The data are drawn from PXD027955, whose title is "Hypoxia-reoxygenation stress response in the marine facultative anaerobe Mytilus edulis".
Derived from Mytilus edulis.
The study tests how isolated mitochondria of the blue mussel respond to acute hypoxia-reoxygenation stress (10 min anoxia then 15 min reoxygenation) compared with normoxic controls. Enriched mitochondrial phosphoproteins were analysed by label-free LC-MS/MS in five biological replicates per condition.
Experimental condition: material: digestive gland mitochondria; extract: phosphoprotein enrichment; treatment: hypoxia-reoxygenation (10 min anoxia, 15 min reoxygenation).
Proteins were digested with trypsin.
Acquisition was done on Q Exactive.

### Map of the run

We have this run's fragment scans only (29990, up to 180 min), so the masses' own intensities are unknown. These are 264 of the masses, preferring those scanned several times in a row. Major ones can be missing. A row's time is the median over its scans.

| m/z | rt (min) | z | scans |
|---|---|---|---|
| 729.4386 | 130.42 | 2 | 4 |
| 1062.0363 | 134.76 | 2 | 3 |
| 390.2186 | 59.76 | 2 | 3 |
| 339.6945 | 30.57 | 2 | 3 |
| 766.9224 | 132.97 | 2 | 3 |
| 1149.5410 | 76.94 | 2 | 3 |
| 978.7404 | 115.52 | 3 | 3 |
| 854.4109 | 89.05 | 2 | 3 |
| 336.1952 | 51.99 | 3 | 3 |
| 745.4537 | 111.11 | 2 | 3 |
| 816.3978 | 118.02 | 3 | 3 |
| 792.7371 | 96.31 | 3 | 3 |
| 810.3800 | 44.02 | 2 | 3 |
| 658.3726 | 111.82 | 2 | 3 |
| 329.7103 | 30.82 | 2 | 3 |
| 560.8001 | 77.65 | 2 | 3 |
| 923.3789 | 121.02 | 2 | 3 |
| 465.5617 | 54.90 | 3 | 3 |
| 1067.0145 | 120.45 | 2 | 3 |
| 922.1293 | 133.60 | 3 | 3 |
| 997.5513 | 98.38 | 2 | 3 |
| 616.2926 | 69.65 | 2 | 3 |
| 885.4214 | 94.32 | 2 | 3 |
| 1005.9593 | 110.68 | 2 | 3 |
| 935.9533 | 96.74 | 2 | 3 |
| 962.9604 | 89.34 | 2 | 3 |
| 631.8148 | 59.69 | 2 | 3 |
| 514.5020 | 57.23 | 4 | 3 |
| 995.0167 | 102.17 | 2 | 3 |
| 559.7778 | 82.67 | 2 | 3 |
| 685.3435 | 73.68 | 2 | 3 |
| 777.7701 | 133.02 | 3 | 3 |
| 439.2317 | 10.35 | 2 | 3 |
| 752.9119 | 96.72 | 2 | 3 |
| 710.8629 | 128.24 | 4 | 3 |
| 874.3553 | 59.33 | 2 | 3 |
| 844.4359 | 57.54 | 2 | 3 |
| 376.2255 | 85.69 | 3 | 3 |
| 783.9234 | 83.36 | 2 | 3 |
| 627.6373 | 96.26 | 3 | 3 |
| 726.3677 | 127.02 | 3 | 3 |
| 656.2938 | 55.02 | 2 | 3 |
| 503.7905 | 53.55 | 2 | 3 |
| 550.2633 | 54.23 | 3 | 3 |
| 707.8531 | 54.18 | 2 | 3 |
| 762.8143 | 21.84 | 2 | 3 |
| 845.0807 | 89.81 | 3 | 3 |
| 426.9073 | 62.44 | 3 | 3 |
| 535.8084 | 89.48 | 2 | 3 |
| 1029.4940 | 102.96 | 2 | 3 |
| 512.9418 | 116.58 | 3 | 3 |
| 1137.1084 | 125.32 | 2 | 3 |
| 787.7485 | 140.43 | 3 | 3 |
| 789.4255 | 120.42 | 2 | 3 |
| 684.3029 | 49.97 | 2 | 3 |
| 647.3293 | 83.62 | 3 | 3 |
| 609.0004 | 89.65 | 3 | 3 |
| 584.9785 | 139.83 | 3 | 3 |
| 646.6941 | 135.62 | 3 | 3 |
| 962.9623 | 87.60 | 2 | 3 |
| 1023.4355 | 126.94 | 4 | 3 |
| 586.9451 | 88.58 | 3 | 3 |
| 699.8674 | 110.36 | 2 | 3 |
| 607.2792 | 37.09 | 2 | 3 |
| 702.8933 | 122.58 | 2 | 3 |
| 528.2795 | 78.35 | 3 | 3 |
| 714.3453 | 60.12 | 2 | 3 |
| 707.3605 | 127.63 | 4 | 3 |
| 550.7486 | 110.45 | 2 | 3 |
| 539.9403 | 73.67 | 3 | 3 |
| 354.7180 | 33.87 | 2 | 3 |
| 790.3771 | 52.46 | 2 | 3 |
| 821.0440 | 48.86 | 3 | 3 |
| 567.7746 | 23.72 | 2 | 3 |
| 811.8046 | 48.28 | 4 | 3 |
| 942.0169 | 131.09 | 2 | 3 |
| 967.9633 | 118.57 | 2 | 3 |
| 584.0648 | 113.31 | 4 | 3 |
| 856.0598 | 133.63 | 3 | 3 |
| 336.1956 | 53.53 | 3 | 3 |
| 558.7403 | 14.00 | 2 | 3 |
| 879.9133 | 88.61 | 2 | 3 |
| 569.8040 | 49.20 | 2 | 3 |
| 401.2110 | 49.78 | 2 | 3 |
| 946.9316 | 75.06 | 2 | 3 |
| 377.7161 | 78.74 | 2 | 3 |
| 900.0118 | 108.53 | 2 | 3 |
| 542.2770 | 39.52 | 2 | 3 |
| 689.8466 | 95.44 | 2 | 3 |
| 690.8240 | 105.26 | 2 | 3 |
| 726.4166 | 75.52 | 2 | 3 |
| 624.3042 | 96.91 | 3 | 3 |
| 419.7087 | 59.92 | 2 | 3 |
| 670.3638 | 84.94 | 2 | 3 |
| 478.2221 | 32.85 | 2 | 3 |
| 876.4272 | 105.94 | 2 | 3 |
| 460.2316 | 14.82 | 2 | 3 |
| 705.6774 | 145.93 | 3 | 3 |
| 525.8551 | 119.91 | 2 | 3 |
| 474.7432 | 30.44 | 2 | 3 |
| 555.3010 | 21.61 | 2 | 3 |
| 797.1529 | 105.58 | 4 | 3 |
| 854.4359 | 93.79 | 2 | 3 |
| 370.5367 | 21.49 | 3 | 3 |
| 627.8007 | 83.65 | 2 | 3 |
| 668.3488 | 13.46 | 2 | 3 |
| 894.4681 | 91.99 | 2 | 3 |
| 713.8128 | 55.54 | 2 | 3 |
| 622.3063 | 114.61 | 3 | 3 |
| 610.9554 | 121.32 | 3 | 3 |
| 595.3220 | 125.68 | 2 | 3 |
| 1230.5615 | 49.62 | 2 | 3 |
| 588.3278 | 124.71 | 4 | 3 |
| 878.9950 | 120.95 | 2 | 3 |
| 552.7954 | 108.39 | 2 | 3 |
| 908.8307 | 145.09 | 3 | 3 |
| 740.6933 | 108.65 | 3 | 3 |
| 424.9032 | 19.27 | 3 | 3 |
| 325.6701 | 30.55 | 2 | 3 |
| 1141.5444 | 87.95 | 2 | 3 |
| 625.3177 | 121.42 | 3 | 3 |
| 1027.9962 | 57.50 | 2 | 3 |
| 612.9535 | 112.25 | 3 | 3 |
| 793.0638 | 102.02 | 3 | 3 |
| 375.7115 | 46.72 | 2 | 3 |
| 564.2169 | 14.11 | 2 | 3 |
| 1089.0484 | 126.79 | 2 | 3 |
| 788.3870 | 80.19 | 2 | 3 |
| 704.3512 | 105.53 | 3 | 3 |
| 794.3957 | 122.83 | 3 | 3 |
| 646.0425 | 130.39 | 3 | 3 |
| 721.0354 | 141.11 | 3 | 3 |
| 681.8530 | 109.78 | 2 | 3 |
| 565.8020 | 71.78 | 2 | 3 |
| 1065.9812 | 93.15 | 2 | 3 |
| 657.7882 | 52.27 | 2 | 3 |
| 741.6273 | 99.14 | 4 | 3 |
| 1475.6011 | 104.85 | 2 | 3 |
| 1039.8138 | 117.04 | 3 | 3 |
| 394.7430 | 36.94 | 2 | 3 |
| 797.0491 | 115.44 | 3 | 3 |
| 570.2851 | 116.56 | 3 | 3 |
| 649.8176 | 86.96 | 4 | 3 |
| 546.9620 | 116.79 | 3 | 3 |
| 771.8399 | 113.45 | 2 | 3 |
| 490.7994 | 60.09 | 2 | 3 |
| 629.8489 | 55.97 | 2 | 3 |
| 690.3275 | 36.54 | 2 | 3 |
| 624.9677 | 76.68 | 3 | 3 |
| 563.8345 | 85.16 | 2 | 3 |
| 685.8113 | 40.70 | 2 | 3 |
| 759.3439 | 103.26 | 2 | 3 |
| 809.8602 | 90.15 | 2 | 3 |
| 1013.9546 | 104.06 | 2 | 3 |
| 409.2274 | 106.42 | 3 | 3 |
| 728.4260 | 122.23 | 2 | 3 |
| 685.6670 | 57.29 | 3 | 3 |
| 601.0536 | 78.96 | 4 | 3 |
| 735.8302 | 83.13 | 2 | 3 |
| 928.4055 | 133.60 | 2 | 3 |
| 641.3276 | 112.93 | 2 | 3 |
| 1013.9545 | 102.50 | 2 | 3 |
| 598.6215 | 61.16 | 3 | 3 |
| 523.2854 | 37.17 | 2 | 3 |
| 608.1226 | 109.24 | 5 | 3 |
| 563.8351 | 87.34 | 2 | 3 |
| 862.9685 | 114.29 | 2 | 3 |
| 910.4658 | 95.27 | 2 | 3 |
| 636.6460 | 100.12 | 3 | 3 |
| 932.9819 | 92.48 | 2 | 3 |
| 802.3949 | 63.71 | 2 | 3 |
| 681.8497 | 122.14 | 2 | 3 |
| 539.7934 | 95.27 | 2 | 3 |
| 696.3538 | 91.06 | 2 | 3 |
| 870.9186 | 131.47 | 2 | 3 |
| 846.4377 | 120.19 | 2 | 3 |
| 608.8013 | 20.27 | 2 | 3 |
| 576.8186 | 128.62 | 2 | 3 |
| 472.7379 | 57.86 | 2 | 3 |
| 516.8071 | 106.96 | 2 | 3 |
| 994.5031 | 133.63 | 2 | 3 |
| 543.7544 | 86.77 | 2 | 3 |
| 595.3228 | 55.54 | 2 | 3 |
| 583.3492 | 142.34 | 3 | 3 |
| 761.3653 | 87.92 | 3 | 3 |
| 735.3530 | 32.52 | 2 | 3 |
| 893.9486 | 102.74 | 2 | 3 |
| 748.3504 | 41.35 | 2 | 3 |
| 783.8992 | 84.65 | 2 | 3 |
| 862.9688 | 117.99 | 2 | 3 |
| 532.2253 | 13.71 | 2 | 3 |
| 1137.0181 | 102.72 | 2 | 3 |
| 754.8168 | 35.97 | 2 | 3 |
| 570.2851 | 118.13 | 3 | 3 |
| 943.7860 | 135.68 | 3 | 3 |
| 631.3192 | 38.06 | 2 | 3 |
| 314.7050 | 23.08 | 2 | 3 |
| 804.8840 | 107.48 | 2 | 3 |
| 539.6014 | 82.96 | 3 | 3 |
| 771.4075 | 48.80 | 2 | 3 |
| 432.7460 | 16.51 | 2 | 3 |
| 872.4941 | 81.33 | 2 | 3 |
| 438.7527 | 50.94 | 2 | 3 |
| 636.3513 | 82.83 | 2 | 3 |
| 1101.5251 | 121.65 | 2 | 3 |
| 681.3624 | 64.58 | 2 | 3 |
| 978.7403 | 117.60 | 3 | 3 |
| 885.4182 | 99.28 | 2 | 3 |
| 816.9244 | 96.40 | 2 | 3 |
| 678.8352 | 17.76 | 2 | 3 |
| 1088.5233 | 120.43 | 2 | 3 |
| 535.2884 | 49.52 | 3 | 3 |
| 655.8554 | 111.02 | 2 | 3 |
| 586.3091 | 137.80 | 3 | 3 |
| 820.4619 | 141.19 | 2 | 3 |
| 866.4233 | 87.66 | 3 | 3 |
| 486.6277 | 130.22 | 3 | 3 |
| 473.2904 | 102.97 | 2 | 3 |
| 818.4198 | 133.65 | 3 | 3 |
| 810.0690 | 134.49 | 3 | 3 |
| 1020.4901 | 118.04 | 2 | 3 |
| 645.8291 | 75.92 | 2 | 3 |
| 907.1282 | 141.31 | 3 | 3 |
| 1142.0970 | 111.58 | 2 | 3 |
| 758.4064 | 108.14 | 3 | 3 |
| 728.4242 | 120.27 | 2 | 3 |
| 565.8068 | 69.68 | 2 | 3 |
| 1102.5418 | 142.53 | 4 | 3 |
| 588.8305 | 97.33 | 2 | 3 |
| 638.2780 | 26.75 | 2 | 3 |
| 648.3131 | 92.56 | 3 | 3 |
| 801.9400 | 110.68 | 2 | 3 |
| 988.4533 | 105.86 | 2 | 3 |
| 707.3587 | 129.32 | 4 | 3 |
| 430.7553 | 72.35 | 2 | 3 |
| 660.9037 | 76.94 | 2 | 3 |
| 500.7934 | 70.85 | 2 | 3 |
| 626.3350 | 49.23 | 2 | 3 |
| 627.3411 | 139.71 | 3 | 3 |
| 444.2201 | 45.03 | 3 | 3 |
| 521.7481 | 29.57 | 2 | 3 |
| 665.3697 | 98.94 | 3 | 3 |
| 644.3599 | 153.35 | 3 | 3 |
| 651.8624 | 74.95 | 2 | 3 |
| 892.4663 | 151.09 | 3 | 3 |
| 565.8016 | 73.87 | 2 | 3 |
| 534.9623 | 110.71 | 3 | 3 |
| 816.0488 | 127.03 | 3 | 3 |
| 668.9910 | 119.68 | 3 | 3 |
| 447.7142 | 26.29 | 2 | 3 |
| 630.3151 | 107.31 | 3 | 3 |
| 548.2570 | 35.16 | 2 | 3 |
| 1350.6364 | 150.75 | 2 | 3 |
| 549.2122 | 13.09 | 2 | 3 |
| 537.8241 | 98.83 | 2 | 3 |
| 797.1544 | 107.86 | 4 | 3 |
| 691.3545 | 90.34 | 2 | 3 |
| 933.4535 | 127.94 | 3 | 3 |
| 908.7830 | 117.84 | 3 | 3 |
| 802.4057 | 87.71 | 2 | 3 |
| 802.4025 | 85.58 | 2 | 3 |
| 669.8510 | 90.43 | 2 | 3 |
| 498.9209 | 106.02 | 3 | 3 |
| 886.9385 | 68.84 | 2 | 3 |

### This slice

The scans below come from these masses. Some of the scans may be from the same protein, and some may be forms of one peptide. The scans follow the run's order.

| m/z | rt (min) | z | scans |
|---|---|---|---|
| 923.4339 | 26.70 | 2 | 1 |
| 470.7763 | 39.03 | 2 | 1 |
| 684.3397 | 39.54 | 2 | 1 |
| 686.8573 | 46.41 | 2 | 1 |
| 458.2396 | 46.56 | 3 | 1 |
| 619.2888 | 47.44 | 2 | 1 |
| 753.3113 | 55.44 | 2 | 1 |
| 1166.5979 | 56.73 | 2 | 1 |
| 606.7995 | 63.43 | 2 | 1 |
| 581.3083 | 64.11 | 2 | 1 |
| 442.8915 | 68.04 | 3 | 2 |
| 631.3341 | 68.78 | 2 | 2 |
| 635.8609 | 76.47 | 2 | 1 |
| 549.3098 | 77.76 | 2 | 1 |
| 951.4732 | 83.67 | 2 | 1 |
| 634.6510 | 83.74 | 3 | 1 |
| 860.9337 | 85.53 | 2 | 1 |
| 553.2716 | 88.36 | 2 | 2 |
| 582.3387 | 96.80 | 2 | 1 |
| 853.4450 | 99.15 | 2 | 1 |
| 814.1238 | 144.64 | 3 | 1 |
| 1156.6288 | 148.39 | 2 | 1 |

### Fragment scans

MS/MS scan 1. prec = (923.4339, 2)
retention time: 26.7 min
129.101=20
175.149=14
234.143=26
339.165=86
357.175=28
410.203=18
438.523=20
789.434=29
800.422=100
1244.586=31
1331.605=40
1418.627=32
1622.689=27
Fragment assignments: 234.143 = y2; 800.422 = y8; 1244.586 = y12; 1331.605 = y13; 1418.627 = y14; 357.175 = b3; 129.101 = y1-H2O; 339.165 = b3-H2O; 410.203 = b4-H2O
Match: EVQASSSENNPNAANVSK
Conf.: 90%
From: Connector enhancer of kinase suppressor of ras 3,CNK3/IPCEF1 fusion protein,Connector enhancer of kinase suppressor of ras 2 (MEDL_39829, A0A8S3T7R5)

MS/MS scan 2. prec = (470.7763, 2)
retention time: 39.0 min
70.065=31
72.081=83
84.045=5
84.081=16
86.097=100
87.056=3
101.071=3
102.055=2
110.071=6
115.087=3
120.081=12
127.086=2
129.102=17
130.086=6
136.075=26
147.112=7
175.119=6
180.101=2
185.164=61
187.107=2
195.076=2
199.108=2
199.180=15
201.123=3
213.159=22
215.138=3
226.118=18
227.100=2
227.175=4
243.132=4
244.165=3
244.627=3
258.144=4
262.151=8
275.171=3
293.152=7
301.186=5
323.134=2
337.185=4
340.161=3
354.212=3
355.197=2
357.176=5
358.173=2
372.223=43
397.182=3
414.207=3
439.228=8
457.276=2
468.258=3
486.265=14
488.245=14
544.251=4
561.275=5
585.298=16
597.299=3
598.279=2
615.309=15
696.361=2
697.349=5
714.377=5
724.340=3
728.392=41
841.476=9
Fragment assignments: 147.112 = y1; 275.171 = y2; 372.223 = y3; 486.265 = y4; 615.309 = y5; 728.392 = y6; 841.476 = y7; 213.159 = b2; 129.102 = y1-H2O; 130.086 = y1-NH3; 258.144 = y2-NH3; 354.212 = y3-H2O; 355.197 = y3-NH3; 468.258 = y4-H2O; 597.299 = y5-H2O; 598.279 = y5-NH3; 185.164 = a2; 199.180 = LL-CO internal; 215.138 = LE-CO internal; 226.118 = PQ internal; 227.175 = LL internal; 243.132 = LE internal; 340.161 = NPQ internal; 357.176 = LEN internal; 70.065 = immonium P; 72.081 = immonium V; 84.045 = immonium E-H2O; 84.081 = immonium K-NH3; 86.097 = immonium L/I; 87.056 = immonium N; 101.071 = immonium Q; 102.055 = immonium E
Match: VLLENPQK
Conf.: 99%
From: peptidyl-tRNA hydrolase (MEDL_49357, A0A8S3U458)

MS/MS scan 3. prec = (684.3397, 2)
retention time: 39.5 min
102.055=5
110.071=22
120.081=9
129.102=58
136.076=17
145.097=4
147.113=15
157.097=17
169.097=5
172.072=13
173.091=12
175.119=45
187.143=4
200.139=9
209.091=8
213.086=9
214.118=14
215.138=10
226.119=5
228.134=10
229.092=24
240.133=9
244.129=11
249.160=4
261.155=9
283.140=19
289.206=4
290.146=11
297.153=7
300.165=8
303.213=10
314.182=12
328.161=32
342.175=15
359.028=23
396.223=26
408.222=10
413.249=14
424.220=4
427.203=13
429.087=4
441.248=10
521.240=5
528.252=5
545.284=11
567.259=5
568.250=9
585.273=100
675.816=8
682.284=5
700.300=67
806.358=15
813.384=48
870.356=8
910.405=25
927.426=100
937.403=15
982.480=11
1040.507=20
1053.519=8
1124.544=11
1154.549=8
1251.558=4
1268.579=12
Fragment assignments: 175.119 = y1; 290.146 = y2; 427.203 = y3; 528.252 = y4; 585.273 = y5; 700.300 = y6; 813.384 = y7; 927.426 = y8; 1040.507 = y9; 1154.549 = y10; 157.097 = b2; 214.118 = b3; 328.161 = b4; 441.248 = b5; 567.259 = y5-H2O; 568.250 = y5-NH3; 682.284 = y6-H2O; 910.405 = y8-NH3; 1251.558 = y12-NH3; 424.220 = b5-NH3; 129.102 = a2; 300.165 = a4; 413.249 = a5; 675.816 = prec-NH3^2; 172.072 = GN internal; 200.139 = NI-CO internal; 228.134 = NI internal; 229.092 = GGN internal; 342.175 = NIN internal; 110.071 = immonium H
Match: VGGNINLN[+0.9840]GTHDR
Conf.: 99%
From: small monomeric GTPase (MEDL_33982, A0A8S3SG42)

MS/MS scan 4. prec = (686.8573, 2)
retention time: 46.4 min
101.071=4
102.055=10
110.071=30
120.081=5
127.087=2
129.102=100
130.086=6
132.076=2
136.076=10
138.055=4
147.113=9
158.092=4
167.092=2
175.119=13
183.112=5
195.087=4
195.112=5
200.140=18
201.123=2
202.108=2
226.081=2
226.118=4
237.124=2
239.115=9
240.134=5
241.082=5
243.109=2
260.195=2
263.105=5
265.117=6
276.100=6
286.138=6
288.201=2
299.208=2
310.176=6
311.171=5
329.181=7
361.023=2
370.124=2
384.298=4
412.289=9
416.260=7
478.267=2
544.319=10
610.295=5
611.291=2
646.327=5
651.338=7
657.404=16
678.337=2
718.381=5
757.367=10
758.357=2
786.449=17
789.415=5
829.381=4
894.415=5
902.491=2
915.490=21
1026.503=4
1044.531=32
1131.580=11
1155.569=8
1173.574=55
Fragment assignments: 175.119 = y1; 288.201 = y2; 416.260 = y3; 544.319 = y4; 657.404 = y5; 786.449 = y6; 915.490 = y7; 1044.531 = y8; 1173.574 = y9; 651.338 = y10^2; 200.140 = b2; 329.181 = b3; 158.092 = y1-NH3; 1155.569 = y9-H2O; 183.112 = b2-NH3; 311.171 = b3-H2O; 678.337 = prec-NH3^2; 101.071 = immonium Q; 102.055 = immonium E
Match: AKEEEELQQLR
Conf.: 99%
From: TNNT3 (MEDL_60053, A0A8S3V1C3)

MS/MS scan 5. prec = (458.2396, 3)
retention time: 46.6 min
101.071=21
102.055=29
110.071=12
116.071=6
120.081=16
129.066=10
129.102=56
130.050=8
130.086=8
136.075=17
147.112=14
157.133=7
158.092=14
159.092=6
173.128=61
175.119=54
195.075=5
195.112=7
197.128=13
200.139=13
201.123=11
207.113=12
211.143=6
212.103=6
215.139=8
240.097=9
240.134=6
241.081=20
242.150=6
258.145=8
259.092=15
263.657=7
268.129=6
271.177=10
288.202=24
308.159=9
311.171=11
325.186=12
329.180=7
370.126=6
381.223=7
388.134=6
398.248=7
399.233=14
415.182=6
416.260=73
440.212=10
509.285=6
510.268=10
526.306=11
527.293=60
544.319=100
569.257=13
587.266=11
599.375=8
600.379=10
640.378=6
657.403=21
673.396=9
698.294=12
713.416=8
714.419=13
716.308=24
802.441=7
Same neutral mass as scan 4, in a different charge state and at about the same time. Shared peaks include scan 4's b2, b3, y1, y2, y3, y4 and y5.
Fragment assignments: 175.119 = y1; 288.202 = y2; 416.260 = y3; 544.319 = y4; 657.403 = y5; 200.139 = b2; 329.180 = b3; 587.266 = b5; 716.308 = b6; 158.092 = y1-NH3; 271.177 = y2-NH3; 398.248 = y3-H2O; 399.233 = y3-NH3; 526.306 = y4-H2O; 527.293 = y4-NH3; 640.378 = y5-NH3; 311.171 = b3-H2O; 440.212 = b4-H2O; 569.257 = b5-H2O; 698.294 = b6-H2O; 240.134 = KE-H2O internal; 241.081 = EE-H2O internal; 242.150 = LQ internal; 258.145 = KE internal; 259.092 = EE internal; 370.126 = EEE-H2O internal; 388.134 = EEE internal; 101.071 = immonium Q; 102.055 = immonium E
Match: AKEEEELQQLR
Conf.: 99%
From: TNNT3 (MEDL_60053, A0A8S3V1C3)

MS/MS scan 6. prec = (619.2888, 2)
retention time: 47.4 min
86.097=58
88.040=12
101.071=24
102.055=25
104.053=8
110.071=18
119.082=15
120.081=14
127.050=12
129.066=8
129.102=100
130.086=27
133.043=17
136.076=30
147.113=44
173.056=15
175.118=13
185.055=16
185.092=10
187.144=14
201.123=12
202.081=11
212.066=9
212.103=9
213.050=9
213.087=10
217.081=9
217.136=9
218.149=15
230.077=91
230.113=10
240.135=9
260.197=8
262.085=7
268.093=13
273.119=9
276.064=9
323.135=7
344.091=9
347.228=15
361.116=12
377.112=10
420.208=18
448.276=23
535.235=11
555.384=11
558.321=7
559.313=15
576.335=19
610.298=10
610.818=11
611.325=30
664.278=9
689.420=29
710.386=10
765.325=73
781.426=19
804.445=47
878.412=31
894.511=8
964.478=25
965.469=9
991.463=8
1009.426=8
Fragment assignments: 147.113 = y1; 260.197 = y2; 347.228 = y3; 448.276 = y4; 576.335 = y5; 689.420 = y6; 804.445 = y7; 964.478 = y8; 173.056 = b2; 129.102 = y1-H2O; 130.086 = y1-NH3; 558.321 = y5-H2O; 559.313 = y5-NH3; 377.112 = DTC[+57.0215] internal; 86.097 = immonium L/I; 88.040 = immonium D; 101.071 = immonium Q; 133.043 = immonium C(cam)
Match: GDTC[+57.0215]DIQTSIK
Conf.: 99%
From: Neural-cadherin (MEDL_43753, A0A8S3TQ54)
Probable second peptide in the scan: DNMITEDSDAK (2+, m/z 619.76): 218.149 = y2; 230.077 = b2; 361.116 = b3; 420.208 = y4; 535.235 = y5; 664.278 = y6; 765.325 = y7; 878.412 = y8

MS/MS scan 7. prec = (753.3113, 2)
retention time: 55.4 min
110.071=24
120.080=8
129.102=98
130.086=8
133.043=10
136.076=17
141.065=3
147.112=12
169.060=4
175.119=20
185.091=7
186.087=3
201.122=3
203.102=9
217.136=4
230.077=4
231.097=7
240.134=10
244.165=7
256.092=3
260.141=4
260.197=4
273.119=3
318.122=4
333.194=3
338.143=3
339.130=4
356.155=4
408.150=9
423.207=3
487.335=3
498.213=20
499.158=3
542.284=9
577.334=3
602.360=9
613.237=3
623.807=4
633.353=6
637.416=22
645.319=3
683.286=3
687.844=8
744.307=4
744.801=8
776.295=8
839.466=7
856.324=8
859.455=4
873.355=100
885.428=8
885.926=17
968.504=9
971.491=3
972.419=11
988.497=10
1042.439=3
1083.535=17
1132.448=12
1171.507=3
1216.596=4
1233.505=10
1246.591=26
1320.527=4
Fragment assignments: 175.119 = y1; 498.213 = y3; 613.237 = y4; 776.295 = y5; 873.355 = y6; 972.419 = y7; 1132.448 = y8; 1233.505 = y9; 1320.527 = y10; 186.087 = b2; 273.119 = b3; 318.122 = y2-NH3; 856.324 = y6-NH3; 169.060 = b2-NH3; 256.092 = b3-NH3; 356.155 = b4-H2O; 744.307 = prec-H2O^2; 744.801 = prec-NH3^2; 133.043 = immonium C(cam); 136.076 = immonium Y
Match: QGSTC[+57.0215]VPYDYC[+57.0215]R
Conf.: 99%
From: Neural-cadherin (MEDL_43753, A0A8S3TQ54)

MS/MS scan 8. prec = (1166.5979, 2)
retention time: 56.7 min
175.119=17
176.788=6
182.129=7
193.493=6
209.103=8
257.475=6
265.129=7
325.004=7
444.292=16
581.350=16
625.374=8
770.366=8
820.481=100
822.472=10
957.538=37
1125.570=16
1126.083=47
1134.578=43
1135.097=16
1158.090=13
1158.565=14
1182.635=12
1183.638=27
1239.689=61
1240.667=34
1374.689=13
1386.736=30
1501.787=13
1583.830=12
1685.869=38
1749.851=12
Fragment assignments: 175.119 = y1; 444.292 = y4; 581.350 = y5; 820.481 = y8; 957.538 = y9; 1182.635 = y11; 1386.736 = y13; 209.103 = AH internal; 1183.638 = y11 isotope
Match: QVQNITM[+15.9949]NFGPQHPAAHGVLR at M+1
Conf.: 75%
Next best: QVQNITM[+15.9949]N[+0.9840]FGPQHPAAHGVLR (15%)
Either deamidation, or the instrument picked a heavier isotope.
From: Complex I-49kD (MEDL_26464, A0A8S3RW55)

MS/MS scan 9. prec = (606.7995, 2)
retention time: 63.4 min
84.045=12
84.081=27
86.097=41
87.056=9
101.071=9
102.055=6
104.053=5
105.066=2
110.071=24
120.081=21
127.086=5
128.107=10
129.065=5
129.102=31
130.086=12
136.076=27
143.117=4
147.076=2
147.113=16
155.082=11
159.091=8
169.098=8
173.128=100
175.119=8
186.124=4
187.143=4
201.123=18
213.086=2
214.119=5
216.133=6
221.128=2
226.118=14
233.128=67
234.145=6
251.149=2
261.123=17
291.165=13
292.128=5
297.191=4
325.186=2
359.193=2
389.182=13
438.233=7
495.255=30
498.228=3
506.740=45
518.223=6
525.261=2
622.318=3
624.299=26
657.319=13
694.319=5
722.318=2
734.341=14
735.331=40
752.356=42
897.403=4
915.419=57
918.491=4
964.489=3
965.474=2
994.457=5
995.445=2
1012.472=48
Fragment assignments: 147.113 = y1; 234.145 = y2; 291.165 = y3; 438.233 = y4; 495.255 = y5; 624.299 = y6; 752.356 = y7; 915.419 = y8; 1012.472 = y9; 506.740 = y9^2; 201.123 = b2; 129.102 = y1-H2O; 130.086 = y1-NH3; 216.133 = y2-H2O; 734.341 = y7-H2O; 735.331 = y7-NH3; 897.403 = y8-H2O; 994.457 = y9-H2O; 995.445 = y9-NH3; 498.228 = y9-NH3^2; 173.128 = a2; 233.128 = PY-CO internal; 261.123 = PY internal; 292.128 = YQ internal; 389.182 = PYQ internal; 518.223 = PYQE internal; 722.318 = PYQEGF internal; 84.045 = immonium E-H2O; 84.081 = immonium K-NH3; 86.097 = immonium L/I; 101.071 = immonium Q; 102.055 = immonium E; 120.081 = immonium F; 136.076 = immonium Y
Match: SIPYQEGFGSK
Conf.: 99%
From: GHITM (MEDL_16602, A0A8S3R597)

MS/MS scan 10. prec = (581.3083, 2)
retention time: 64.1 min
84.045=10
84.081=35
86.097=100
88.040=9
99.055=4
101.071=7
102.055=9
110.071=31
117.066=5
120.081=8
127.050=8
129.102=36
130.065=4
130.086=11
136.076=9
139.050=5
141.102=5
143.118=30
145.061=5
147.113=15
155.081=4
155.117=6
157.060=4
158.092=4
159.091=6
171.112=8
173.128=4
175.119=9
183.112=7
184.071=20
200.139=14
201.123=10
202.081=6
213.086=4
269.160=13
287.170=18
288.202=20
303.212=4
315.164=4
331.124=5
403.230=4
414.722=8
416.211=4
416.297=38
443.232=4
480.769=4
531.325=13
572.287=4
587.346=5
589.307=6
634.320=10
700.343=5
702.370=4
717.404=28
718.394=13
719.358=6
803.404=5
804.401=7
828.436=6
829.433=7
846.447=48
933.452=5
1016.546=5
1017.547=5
Fragment assignments: nothing assigned
Match: not identified
A peptide near this m/z would explain some peaks: GSGIEWDLRK (2+, m/z 580.81): 145.061 = b2; 147.113 = y1; 202.081 = b3; 303.212 = y2; 315.164 = b4; 416.297 = y3; 531.325 = y4; 717.404 = y5; 846.447 = y6; 1016.546 = y8

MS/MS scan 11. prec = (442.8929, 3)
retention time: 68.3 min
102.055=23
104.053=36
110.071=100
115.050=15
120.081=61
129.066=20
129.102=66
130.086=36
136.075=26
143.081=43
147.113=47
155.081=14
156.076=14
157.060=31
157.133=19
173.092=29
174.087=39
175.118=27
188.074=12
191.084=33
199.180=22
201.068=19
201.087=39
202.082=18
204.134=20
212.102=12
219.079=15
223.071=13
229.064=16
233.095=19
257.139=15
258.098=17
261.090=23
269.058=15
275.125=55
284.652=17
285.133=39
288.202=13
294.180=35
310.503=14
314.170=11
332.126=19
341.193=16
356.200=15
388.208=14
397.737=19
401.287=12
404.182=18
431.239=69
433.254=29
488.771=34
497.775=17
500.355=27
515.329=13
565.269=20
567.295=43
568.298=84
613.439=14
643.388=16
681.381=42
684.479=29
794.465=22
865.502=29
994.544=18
Fragment assignments: 147.113 = y1; 294.180 = y2; 431.239 = y3; 568.298 = y4; 284.652 = y4^2; 681.381 = y5; 341.193 = y5^2; 794.465 = y6; 397.737 = y6^2; 865.502 = y7; 433.254 = y7^2; 994.544 = y8; 497.775 = y8^2; 202.082 = b2; 129.102 = y1-H2O; 130.086 = y1-NH3; 488.771 = y8-H2O^2; 174.087 = a2; 173.092 = EA-CO internal; 191.084 = SM-CO internal; 201.068 = SM-H2O internal; 201.087 = EA internal; 219.079 = SM internal; 233.095 = ME-CO internal; 257.139 = HF-CO internal; 261.090 = ME internal; 275.125 = HH internal; 285.133 = HF internal; 314.170 = EAL internal; 332.126 = MEA internal; 388.208 = IHH internal; 102.055 = immonium E; 104.053 = immonium M; 110.071 = immonium H; 120.081 = immonium F
Match: NSMEALIHHFK
Conf.: 99%
From: Complex I-49kD (MEDL_26464, A0A8S3RW55)

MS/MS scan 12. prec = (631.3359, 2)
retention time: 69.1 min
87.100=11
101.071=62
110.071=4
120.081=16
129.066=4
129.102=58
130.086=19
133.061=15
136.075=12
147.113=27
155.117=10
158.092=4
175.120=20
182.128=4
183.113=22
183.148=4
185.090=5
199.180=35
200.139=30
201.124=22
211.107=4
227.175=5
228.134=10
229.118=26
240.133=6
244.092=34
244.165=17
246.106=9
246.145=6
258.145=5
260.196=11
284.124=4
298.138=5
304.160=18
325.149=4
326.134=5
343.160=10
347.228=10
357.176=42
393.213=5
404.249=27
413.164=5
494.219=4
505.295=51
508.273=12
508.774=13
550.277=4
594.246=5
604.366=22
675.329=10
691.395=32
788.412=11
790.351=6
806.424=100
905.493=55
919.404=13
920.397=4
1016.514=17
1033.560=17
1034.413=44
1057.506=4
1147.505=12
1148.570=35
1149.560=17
Fragment assignments: 147.113 = y1; 260.196 = y2; 347.228 = y3; 404.249 = y4; 505.295 = y5; 604.366 = y6; 691.395 = y7; 806.424 = y8; 905.493 = y9; 1033.560 = y10; 1148.570 = y11; 229.118 = b2; 357.176 = b3; 129.102 = y1-H2O; 130.086 = y1-NH3; 788.412 = y8-H2O; 508.273 = y10-H2O^2; 211.107 = b2-H2O; 201.124 = a2; 200.139 = QV-CO internal; 228.134 = QV internal; 240.133 = VTG-H2O internal; 244.092 = DQ internal; 246.106 = TGS internal; 258.145 = VTG internal; 343.160 = DQV internal; 101.071 = immonium Q; 508.774 = y10-H2O^2 isotope
Match: IDQVDSVTGSLK
Conf.: 99%
From: peptidyl-tRNA hydrolase (MEDL_49357, A0A8S3U458)

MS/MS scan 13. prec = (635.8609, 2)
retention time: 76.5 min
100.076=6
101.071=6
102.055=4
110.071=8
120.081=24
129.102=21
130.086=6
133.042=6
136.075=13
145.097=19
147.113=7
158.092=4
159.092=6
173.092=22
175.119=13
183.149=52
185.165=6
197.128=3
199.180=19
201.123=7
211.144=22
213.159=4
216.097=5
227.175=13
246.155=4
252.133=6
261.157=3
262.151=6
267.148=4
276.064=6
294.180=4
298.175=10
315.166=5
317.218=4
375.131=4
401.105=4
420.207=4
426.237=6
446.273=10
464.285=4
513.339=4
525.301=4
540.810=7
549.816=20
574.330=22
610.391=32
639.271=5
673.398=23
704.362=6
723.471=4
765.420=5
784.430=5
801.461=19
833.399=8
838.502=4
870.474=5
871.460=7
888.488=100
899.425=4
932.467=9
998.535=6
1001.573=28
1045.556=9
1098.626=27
Fragment assignments: 175.119 = y1; 246.155 = y2; 446.273 = y4; 574.330 = y5; 673.398 = y6; 801.461 = y7; 888.488 = y8; 1001.573 = y9; 1098.626 = y10; 549.816 = y10^2; 173.092 = b2; 158.092 = y1-NH3; 784.430 = y7-NH3; 870.474 = y8-H2O; 871.460 = y8-NH3; 540.810 = y10-H2O^2; 252.133 = b3-H2O; 145.097 = a2; 183.149 = PL-CO internal; 201.123 = LS internal; 211.144 = PL internal; 216.097 = SQ internal; 298.175 = PLS internal; 315.166 = SQV internal; 426.237 = PLSQ internal; 525.301 = PLSQV internal; 101.071 = immonium Q
Match: ATPLSQVQSLAR
Conf.: 99%
From: RAB24 (MEDL_37795, A0A8S3T218)
Probable second peptide in the scan: TAVC[+57.0215]DIPPVGLK (2+, m/z 635.35): 147.113 = y1; 317.218 = y3; 513.339 = y5; 610.391 = y6; 723.471 = y7; 838.502 = y8; 998.535 = y9

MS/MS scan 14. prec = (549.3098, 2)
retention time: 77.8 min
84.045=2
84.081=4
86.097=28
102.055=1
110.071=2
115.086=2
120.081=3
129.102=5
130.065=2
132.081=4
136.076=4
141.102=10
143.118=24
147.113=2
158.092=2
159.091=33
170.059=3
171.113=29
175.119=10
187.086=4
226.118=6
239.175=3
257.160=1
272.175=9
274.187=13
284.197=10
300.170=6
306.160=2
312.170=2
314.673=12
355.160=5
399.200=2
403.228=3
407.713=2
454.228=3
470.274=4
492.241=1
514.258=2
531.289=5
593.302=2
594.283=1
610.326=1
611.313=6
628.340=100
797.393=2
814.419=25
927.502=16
Fragment assignments: 175.119 = y1; 274.187 = y2; 403.228 = y3; 531.289 = y4; 628.340 = y5; 314.673 = y5^2; 814.419 = y6; 407.713 = y6^2; 927.502 = y7; 171.113 = b2; 284.197 = b3; 470.274 = b4; 158.092 = y1-NH3; 257.160 = y2-NH3; 514.258 = y4-NH3; 610.326 = y5-H2O; 611.313 = y5-NH3; 306.160 = y5-NH3^2; 797.393 = y6-NH3; 399.200 = y6-NH3^2; 143.118 = a2; 226.118 = PQ internal; 272.175 = LW-CO internal; 300.170 = LW internal; 355.160 = PQE internal; 454.228 = PQEV internal; 84.045 = immonium E-H2O; 86.097 = immonium L/I; 102.055 = immonium E; 159.091 = immonium W
Match: AVLWPQEVR
Conf.: 99%
From: GHITM (MEDL_16602, A0A8S3R597)

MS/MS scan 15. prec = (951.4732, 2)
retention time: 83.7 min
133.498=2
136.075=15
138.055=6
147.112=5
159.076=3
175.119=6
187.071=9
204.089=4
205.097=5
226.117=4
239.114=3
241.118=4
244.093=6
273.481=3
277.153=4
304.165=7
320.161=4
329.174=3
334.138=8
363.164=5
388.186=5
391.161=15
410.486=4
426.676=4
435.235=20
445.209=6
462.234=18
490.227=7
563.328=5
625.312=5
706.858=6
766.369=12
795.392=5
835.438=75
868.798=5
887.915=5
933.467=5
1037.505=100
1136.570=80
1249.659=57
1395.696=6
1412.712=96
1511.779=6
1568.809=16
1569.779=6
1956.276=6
Fragment assignments: 175.119 = y1; 435.235 = y3; 563.328 = y4; 835.438 = y7; 1037.505 = y9; 1136.570 = y10; 1249.659 = y11; 1412.712 = y12; 706.858 = y12^2; 1511.779 = y13; 1568.809 = y14; 187.071 = b2; 334.138 = b3; 391.161 = b4; 490.227 = b5; 766.369 = b7; 1395.696 = y12-NH3; 159.076 = a2; 363.164 = a4; 462.234 = a5; 205.097 = FG internal; 277.153 = YL internal; 304.165 = FGV internal; 320.161 = GVY internal; 136.075 = immonium Y
Match: GEFGVYLVSDGTNKPYR
Conf.: 99%
From: Complex I-49kD (MEDL_26464, A0A8S3RW55)

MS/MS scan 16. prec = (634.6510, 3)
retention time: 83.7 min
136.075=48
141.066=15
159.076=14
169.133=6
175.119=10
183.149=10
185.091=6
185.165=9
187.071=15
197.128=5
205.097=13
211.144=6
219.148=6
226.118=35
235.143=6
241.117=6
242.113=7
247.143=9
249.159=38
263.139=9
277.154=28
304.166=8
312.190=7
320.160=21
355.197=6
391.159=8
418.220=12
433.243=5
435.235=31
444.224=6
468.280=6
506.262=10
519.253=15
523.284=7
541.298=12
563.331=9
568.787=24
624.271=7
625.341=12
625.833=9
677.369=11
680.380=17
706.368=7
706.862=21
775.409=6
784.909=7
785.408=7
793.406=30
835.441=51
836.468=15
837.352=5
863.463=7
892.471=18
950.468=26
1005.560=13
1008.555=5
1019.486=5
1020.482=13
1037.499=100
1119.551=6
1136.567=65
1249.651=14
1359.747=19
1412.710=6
The same neutral mass as scan 15, in a different charge state and at about the same time. Shared peaks include scan 15's y3, y4, y7, y9, y10, y11, y12 and y12^2.
Fragment assignments: 175.119 = y1; 435.235 = y3; 563.331 = y4; 677.369 = y5; 835.441 = y7; 418.220 = y7^2; 950.468 = y8; 1037.499 = y9; 519.253 = y9^2; 1136.567 = y10; 568.787 = y10^2; 1249.651 = y11; 1412.710 = y12; 706.862 = y12^2; 784.909 = y14^2; 187.071 = b2; 391.159 = b4; 1019.486 = y9-H2O; 1020.482 = y9-NH3; 159.076 = a2; 205.097 = FG internal; 235.143 = VY-CO internal; 249.159 = YL-CO internal; 263.139 = VY internal; 277.154 = YL internal; 304.166 = FGV internal; 320.160 = GVY internal; 433.243 = GVYL internal; 136.075 = immonium Y; 785.408 = y14^2 isotope
Match: GEFGVYLVSDGTNKPYR
Conf.: 99%
From: Complex I-49kD (MEDL_26464, A0A8S3RW55)

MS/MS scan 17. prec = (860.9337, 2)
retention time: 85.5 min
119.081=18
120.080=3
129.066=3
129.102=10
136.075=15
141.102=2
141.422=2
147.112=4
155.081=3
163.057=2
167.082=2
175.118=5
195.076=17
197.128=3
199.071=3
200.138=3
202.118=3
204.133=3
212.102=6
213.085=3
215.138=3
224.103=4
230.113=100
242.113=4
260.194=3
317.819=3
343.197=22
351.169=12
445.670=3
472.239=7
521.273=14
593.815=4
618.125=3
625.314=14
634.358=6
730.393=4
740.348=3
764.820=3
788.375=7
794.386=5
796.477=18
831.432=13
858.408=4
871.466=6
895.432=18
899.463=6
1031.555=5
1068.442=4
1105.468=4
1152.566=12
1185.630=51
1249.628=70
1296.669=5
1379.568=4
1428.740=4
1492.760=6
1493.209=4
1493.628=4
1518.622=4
Fragment assignments: 147.112 = y1; 204.133 = y2; 351.169 = y3; 521.273 = y5; 634.358 = y6; 794.386 = y7; 895.432 = y8; 1152.566 = y11; 1249.628 = y12; 625.314 = y12^2; 230.113 = b2; 343.197 = b3; 472.239 = b4; 129.102 = y1-H2O; 730.393 = y7-CH4SO; 831.432 = y8-CH4SO; 1031.555 = y10-CH4SO; 1185.630 = y12-CH4SO; 212.102 = b2-H2O; 213.085 = b2-NH3; 202.118 = a2; 155.081 = PG internal; 197.128 = IT-H2O internal; 215.138 = IT internal; 224.103 = PGS-H2O internal; 242.113 = PGS internal
Match: TQIEPGSITC[+57.0215]LGIM[+15.9949]GK
Conf.: 99%
From: peptidyl-tRNA hydrolase (MEDL_49357, A0A8S3U458)

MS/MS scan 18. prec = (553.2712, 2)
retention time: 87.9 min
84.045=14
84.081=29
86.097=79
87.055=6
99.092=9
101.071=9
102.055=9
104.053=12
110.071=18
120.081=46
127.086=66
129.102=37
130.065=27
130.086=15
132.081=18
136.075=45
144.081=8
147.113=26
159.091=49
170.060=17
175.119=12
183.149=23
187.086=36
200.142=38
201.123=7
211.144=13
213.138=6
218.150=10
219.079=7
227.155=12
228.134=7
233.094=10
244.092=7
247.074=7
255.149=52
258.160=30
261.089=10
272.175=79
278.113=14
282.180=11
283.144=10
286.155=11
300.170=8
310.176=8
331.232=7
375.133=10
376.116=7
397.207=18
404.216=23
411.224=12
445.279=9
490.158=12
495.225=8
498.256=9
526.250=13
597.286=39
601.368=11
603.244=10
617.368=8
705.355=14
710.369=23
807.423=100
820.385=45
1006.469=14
Fragment assignments: 147.113 = y1; 218.150 = y2; 331.232 = y3; 445.279 = y4; 705.355 = y6; 820.385 = y7; 1006.469 = y8; 286.155 = b2; 129.102 = y1-H2O; 130.086 = y1-NH3; 201.123 = y2-NH3; 495.225 = y8-NH3^2; 258.160 = a2; 375.133 = MEN internal; 376.116 = DME internal; 490.158 = DMEN internal; 84.045 = immonium E-H2O; 84.081 = immonium K-NH3; 86.097 = immonium L/I; 87.055 = immonium N; 102.055 = immonium E; 104.053 = immonium M; 159.091 = immonium W
Match: VWDMENLAK
Conf.: 99%
From: TRAF7 (MEDL_3105, A0A8S3PV49)

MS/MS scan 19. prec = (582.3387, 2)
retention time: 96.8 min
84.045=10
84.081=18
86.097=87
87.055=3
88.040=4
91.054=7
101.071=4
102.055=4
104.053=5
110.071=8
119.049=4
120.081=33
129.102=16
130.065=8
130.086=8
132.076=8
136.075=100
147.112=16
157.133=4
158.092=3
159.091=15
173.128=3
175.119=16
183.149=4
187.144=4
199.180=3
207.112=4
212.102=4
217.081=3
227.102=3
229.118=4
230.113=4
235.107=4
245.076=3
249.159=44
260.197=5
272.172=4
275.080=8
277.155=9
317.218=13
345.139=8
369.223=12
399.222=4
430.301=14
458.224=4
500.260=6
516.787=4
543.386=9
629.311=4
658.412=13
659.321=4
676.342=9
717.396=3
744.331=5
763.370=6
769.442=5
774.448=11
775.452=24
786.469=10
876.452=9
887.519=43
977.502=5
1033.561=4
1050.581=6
Fragment assignments: 147.112 = y1; 260.197 = y2; 317.218 = y3; 430.301 = y4; 543.386 = y5; 658.412 = y6; 786.469 = y7; 887.519 = y8; 1050.581 = y9; 277.155 = b2; 129.102 = y1-H2O; 130.086 = y1-NH3; 769.442 = y7-NH3; 1033.561 = y9-NH3; 516.787 = y9-H2O^2; 249.159 = a2; 212.102 = TQ-H2O internal; 229.118 = DL internal; 230.113 = TQ internal; 345.139 = TQD internal; 399.222 = DLLG internal; 458.224 = TQDL internal; 84.045 = immonium Q-NH3; 84.081 = immonium K-NH3; 86.097 = immonium L/I; 88.040 = immonium D; 101.071 = immonium Q; 136.075 = immonium Y
Match: LYTQDLLGLK
Conf.: 99%
From: Palmitoyl-protein thioesterase 1 (MEDL_26244, A0A8S3RSR1)

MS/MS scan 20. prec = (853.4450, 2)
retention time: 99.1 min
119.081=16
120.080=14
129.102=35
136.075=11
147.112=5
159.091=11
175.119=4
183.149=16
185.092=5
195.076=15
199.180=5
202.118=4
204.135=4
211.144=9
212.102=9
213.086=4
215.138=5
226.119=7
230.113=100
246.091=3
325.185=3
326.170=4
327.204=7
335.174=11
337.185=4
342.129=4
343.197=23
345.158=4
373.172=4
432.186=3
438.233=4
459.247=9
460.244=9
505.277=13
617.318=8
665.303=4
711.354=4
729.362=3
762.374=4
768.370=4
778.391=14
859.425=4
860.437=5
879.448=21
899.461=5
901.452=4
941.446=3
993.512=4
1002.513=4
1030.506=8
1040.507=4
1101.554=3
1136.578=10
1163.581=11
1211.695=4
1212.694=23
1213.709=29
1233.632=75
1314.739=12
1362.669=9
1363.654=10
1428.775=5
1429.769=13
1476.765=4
Fragment assignments: 147.112 = y1; 204.135 = y2; 335.174 = y3; 505.277 = y5; 778.391 = y7; 879.448 = y8; 1136.578 = y11; 1233.632 = y12; 617.318 = y12^2; 1362.669 = y13; 230.113 = b2; 343.197 = b3; 129.102 = y1-H2O; 212.102 = b2-H2O; 213.086 = b2-NH3; 325.185 = b3-H2O; 326.170 = b3-NH3; 202.118 = a2; 215.138 = IT internal
Match: TQIEPGSITC[+57.0215]LGIMGK at M+1
Conf.: 90%
From: peptidyl-tRNA hydrolase (MEDL_49357, A0A8S3U458)

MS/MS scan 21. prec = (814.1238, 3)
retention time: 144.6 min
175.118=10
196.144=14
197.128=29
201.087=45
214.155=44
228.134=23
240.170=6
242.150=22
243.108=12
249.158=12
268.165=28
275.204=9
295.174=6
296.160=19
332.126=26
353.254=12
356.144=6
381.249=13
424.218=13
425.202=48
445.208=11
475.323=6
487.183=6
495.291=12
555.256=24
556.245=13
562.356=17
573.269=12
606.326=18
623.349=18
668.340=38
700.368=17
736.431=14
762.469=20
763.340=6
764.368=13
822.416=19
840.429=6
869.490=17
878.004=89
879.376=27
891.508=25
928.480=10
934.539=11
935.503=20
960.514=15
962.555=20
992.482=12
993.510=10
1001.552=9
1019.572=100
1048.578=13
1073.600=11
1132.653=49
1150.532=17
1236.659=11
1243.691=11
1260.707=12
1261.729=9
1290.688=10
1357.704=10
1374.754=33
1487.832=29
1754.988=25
Fragment assignments: 275.204 = y2; 475.323 = y4; 562.356 = y5; 762.469 = y7; 891.508 = y8; 962.555 = y9; 1019.572 = y10; 1132.653 = y11; 1260.707 = y12; 1374.754 = y13; 1487.832 = y14; 1754.988 = y17; 878.004 = y17^2; 934.539 = y18^2; 242.150 = b2; 573.269 = b5; 840.429 = b8; 1001.552 = y10-H2O; 1243.691 = y12-NH3; 869.490 = y17-NH3^2; 295.174 = b3-H2O; 296.160 = b3-NH3; 424.218 = b4-H2O; 425.202 = b4-NH3; 555.256 = b5-H2O; 556.245 = b5-NH3; 668.340 = b6-H2O; 822.416 = b8-H2O; 935.503 = b9-H2O; 1048.578 = b10-H2O; 1290.688 = b12-H2O; 214.155 = a2; 201.087 = AE internal; 228.134 = LN internal; 243.108 = NQ internal; 268.165 = LPG internal; 332.126 = AEM internal; 381.249 = LPGI internal; 445.208 = IAEM internal; 495.291 = PGILN internal; 623.349 = PGILNQ internal
Match: QIAEMLPGILNQLGAESLSSLKK
Conf.: 99%
From: Transcription factor BTF3 (MEDL_8644, A0A8S3Q9C1)

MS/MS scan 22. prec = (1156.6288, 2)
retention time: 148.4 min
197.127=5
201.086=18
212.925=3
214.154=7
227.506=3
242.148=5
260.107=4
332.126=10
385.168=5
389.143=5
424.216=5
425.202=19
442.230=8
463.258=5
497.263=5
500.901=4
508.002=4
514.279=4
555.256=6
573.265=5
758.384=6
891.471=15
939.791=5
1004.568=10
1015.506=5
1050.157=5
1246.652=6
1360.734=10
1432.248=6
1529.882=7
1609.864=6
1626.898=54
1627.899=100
Against scan 21, the neutral mass is about 128.11 Da lighter. The peaks in common include that scan's b2 and b5. Shifted by that mass: scan 21's y10 to 891.471 (y9 here), y11 to 1004.568 (y10 here), y13 to 1246.652 (y12 here), y17 to 1626.898 (y16 here).
Fragment assignments: 891.471 = y9; 1004.568 = y10; 1246.652 = y12; 1626.898 = y16; 242.148 = b2; 442.230 = b4; 573.265 = b5; 1609.864 = y16-NH3; 424.216 = b4-H2O; 425.202 = b4-NH3; 555.256 = b5-H2O; 214.154 = a2; 201.086 = AE internal; 332.126 = AEM internal; 1627.899 = y16 isotope
Match: QIAEMLPGILNQLGAESLSSLK
Conf.: 90%
From: Transcription factor BTF3 (MEDL_8644, A0A8S3Q9C1)

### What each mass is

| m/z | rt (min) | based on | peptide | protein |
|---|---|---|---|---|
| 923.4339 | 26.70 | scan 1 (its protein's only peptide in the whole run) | EVQASSSENNPNAANVSK | Connector enhancer of kinase suppressor of ras 3,CNK3/IPCEF1 fusion protein,Connector enhancer of kinase suppressor of ras 2 (A0A8S3T7R5) (rests on one peptide) |
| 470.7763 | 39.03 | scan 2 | VLLENPQK | peptidyl-tRNA hydrolase (A0A8S3U458) |
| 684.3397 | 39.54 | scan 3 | VGGNINLN[+0.9840]GTHDR | small monomeric GTPase (A0A8S3SG42) |
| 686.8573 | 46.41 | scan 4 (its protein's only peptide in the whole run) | AKEEEELQQLR | TNNT3 (A0A8S3V1C3) (rests on one peptide) |
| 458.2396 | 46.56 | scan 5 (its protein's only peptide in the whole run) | AKEEEELQQLR | TNNT3 (A0A8S3V1C3) (rests on one peptide) |
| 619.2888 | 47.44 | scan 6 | GDTC[+57.0215]DIQTSIK | Neural-cadherin (A0A8S3TQ54) |
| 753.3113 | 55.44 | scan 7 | QGSTC[+57.0215]VPYDYC[+57.0215]R | Neural-cadherin (A0A8S3TQ54) |
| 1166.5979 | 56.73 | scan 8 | QVQNITM[+15.9949]NFGPQHPAAHGVLR at M+1 (uncertain) | Complex I-49kD (A0A8S3RW55) |
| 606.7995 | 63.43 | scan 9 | SIPYQEGFGSK | GHITM (A0A8S3R597) |
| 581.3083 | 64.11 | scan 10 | unknown | - |
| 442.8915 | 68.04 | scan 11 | NSMEALIHHFK | Complex I-49kD (A0A8S3RW55) |
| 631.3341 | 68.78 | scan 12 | IDQVDSVTGSLK | peptidyl-tRNA hydrolase (A0A8S3U458) |
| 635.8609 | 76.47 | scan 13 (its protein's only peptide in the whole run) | ATPLSQVQSLAR | RAB24 (A0A8S3T218) (rests on one peptide) |
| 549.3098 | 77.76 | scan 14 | AVLWPQEVR | GHITM (A0A8S3R597) |
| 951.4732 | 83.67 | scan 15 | GEFGVYLVSDGTNKPYR | Complex I-49kD (A0A8S3RW55) |
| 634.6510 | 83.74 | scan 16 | GEFGVYLVSDGTNKPYR | Complex I-49kD (A0A8S3RW55) |
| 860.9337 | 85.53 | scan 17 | TQIEPGSITC[+57.0215]LGIM[+15.9949]GK | peptidyl-tRNA hydrolase (A0A8S3U458) |
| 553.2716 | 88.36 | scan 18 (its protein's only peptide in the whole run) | VWDMENLAK | TRAF7 (A0A8S3PV49) (rests on one peptide) |
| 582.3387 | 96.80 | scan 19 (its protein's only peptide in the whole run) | LYTQDLLGLK | Palmitoyl-protein thioesterase 1 (A0A8S3RSR1) (rests on one peptide) |
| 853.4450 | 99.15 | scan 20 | TQIEPGSITC[+57.0215]LGIMGK at M+1 | peptidyl-tRNA hydrolase (A0A8S3U458) |
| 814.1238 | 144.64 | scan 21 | QIAEMLPGILNQLGAESLSSLKK | Transcription factor BTF3 (A0A8S3Q9C1) |
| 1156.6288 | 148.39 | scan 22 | QIAEMLPGILNQLGAESLSSLK | Transcription factor BTF3 (A0A8S3Q9C1) |

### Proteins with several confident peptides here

- Scans 2, 12, 17 and 20: 3 peptides of peptidyl-tRNA hydrolase (MEDL_49357, A0A8S3U458). These scans cover residues 154-161 and 210-237 of its 239 residues.
- Scans 6 and 7: 2 peptides of Neural-cadherin (MEDL_43753, A0A8S3TQ54). These scans cover residues 675-685 and 911-922 of its 1120 residues.
- Scans 8, 11, 15 and 16: 3 peptides of Complex I-49kD (MEDL_26464, A0A8S3RW55). These scans cover residues 9-29, 298-308 and 330-346 of its 388 residues.
- Scans 9 and 14: 2 peptides of GHITM (MEDL_16602, A0A8S3R597). These scans cover residues 105-113 and 171-181 of its 304 residues.
- Scans 21 and 22: 2 peptides of Transcription factor BTF3 (MEDL_8644, A0A8S3Q9C1). These scans cover residues 117-139 of its 179 residues.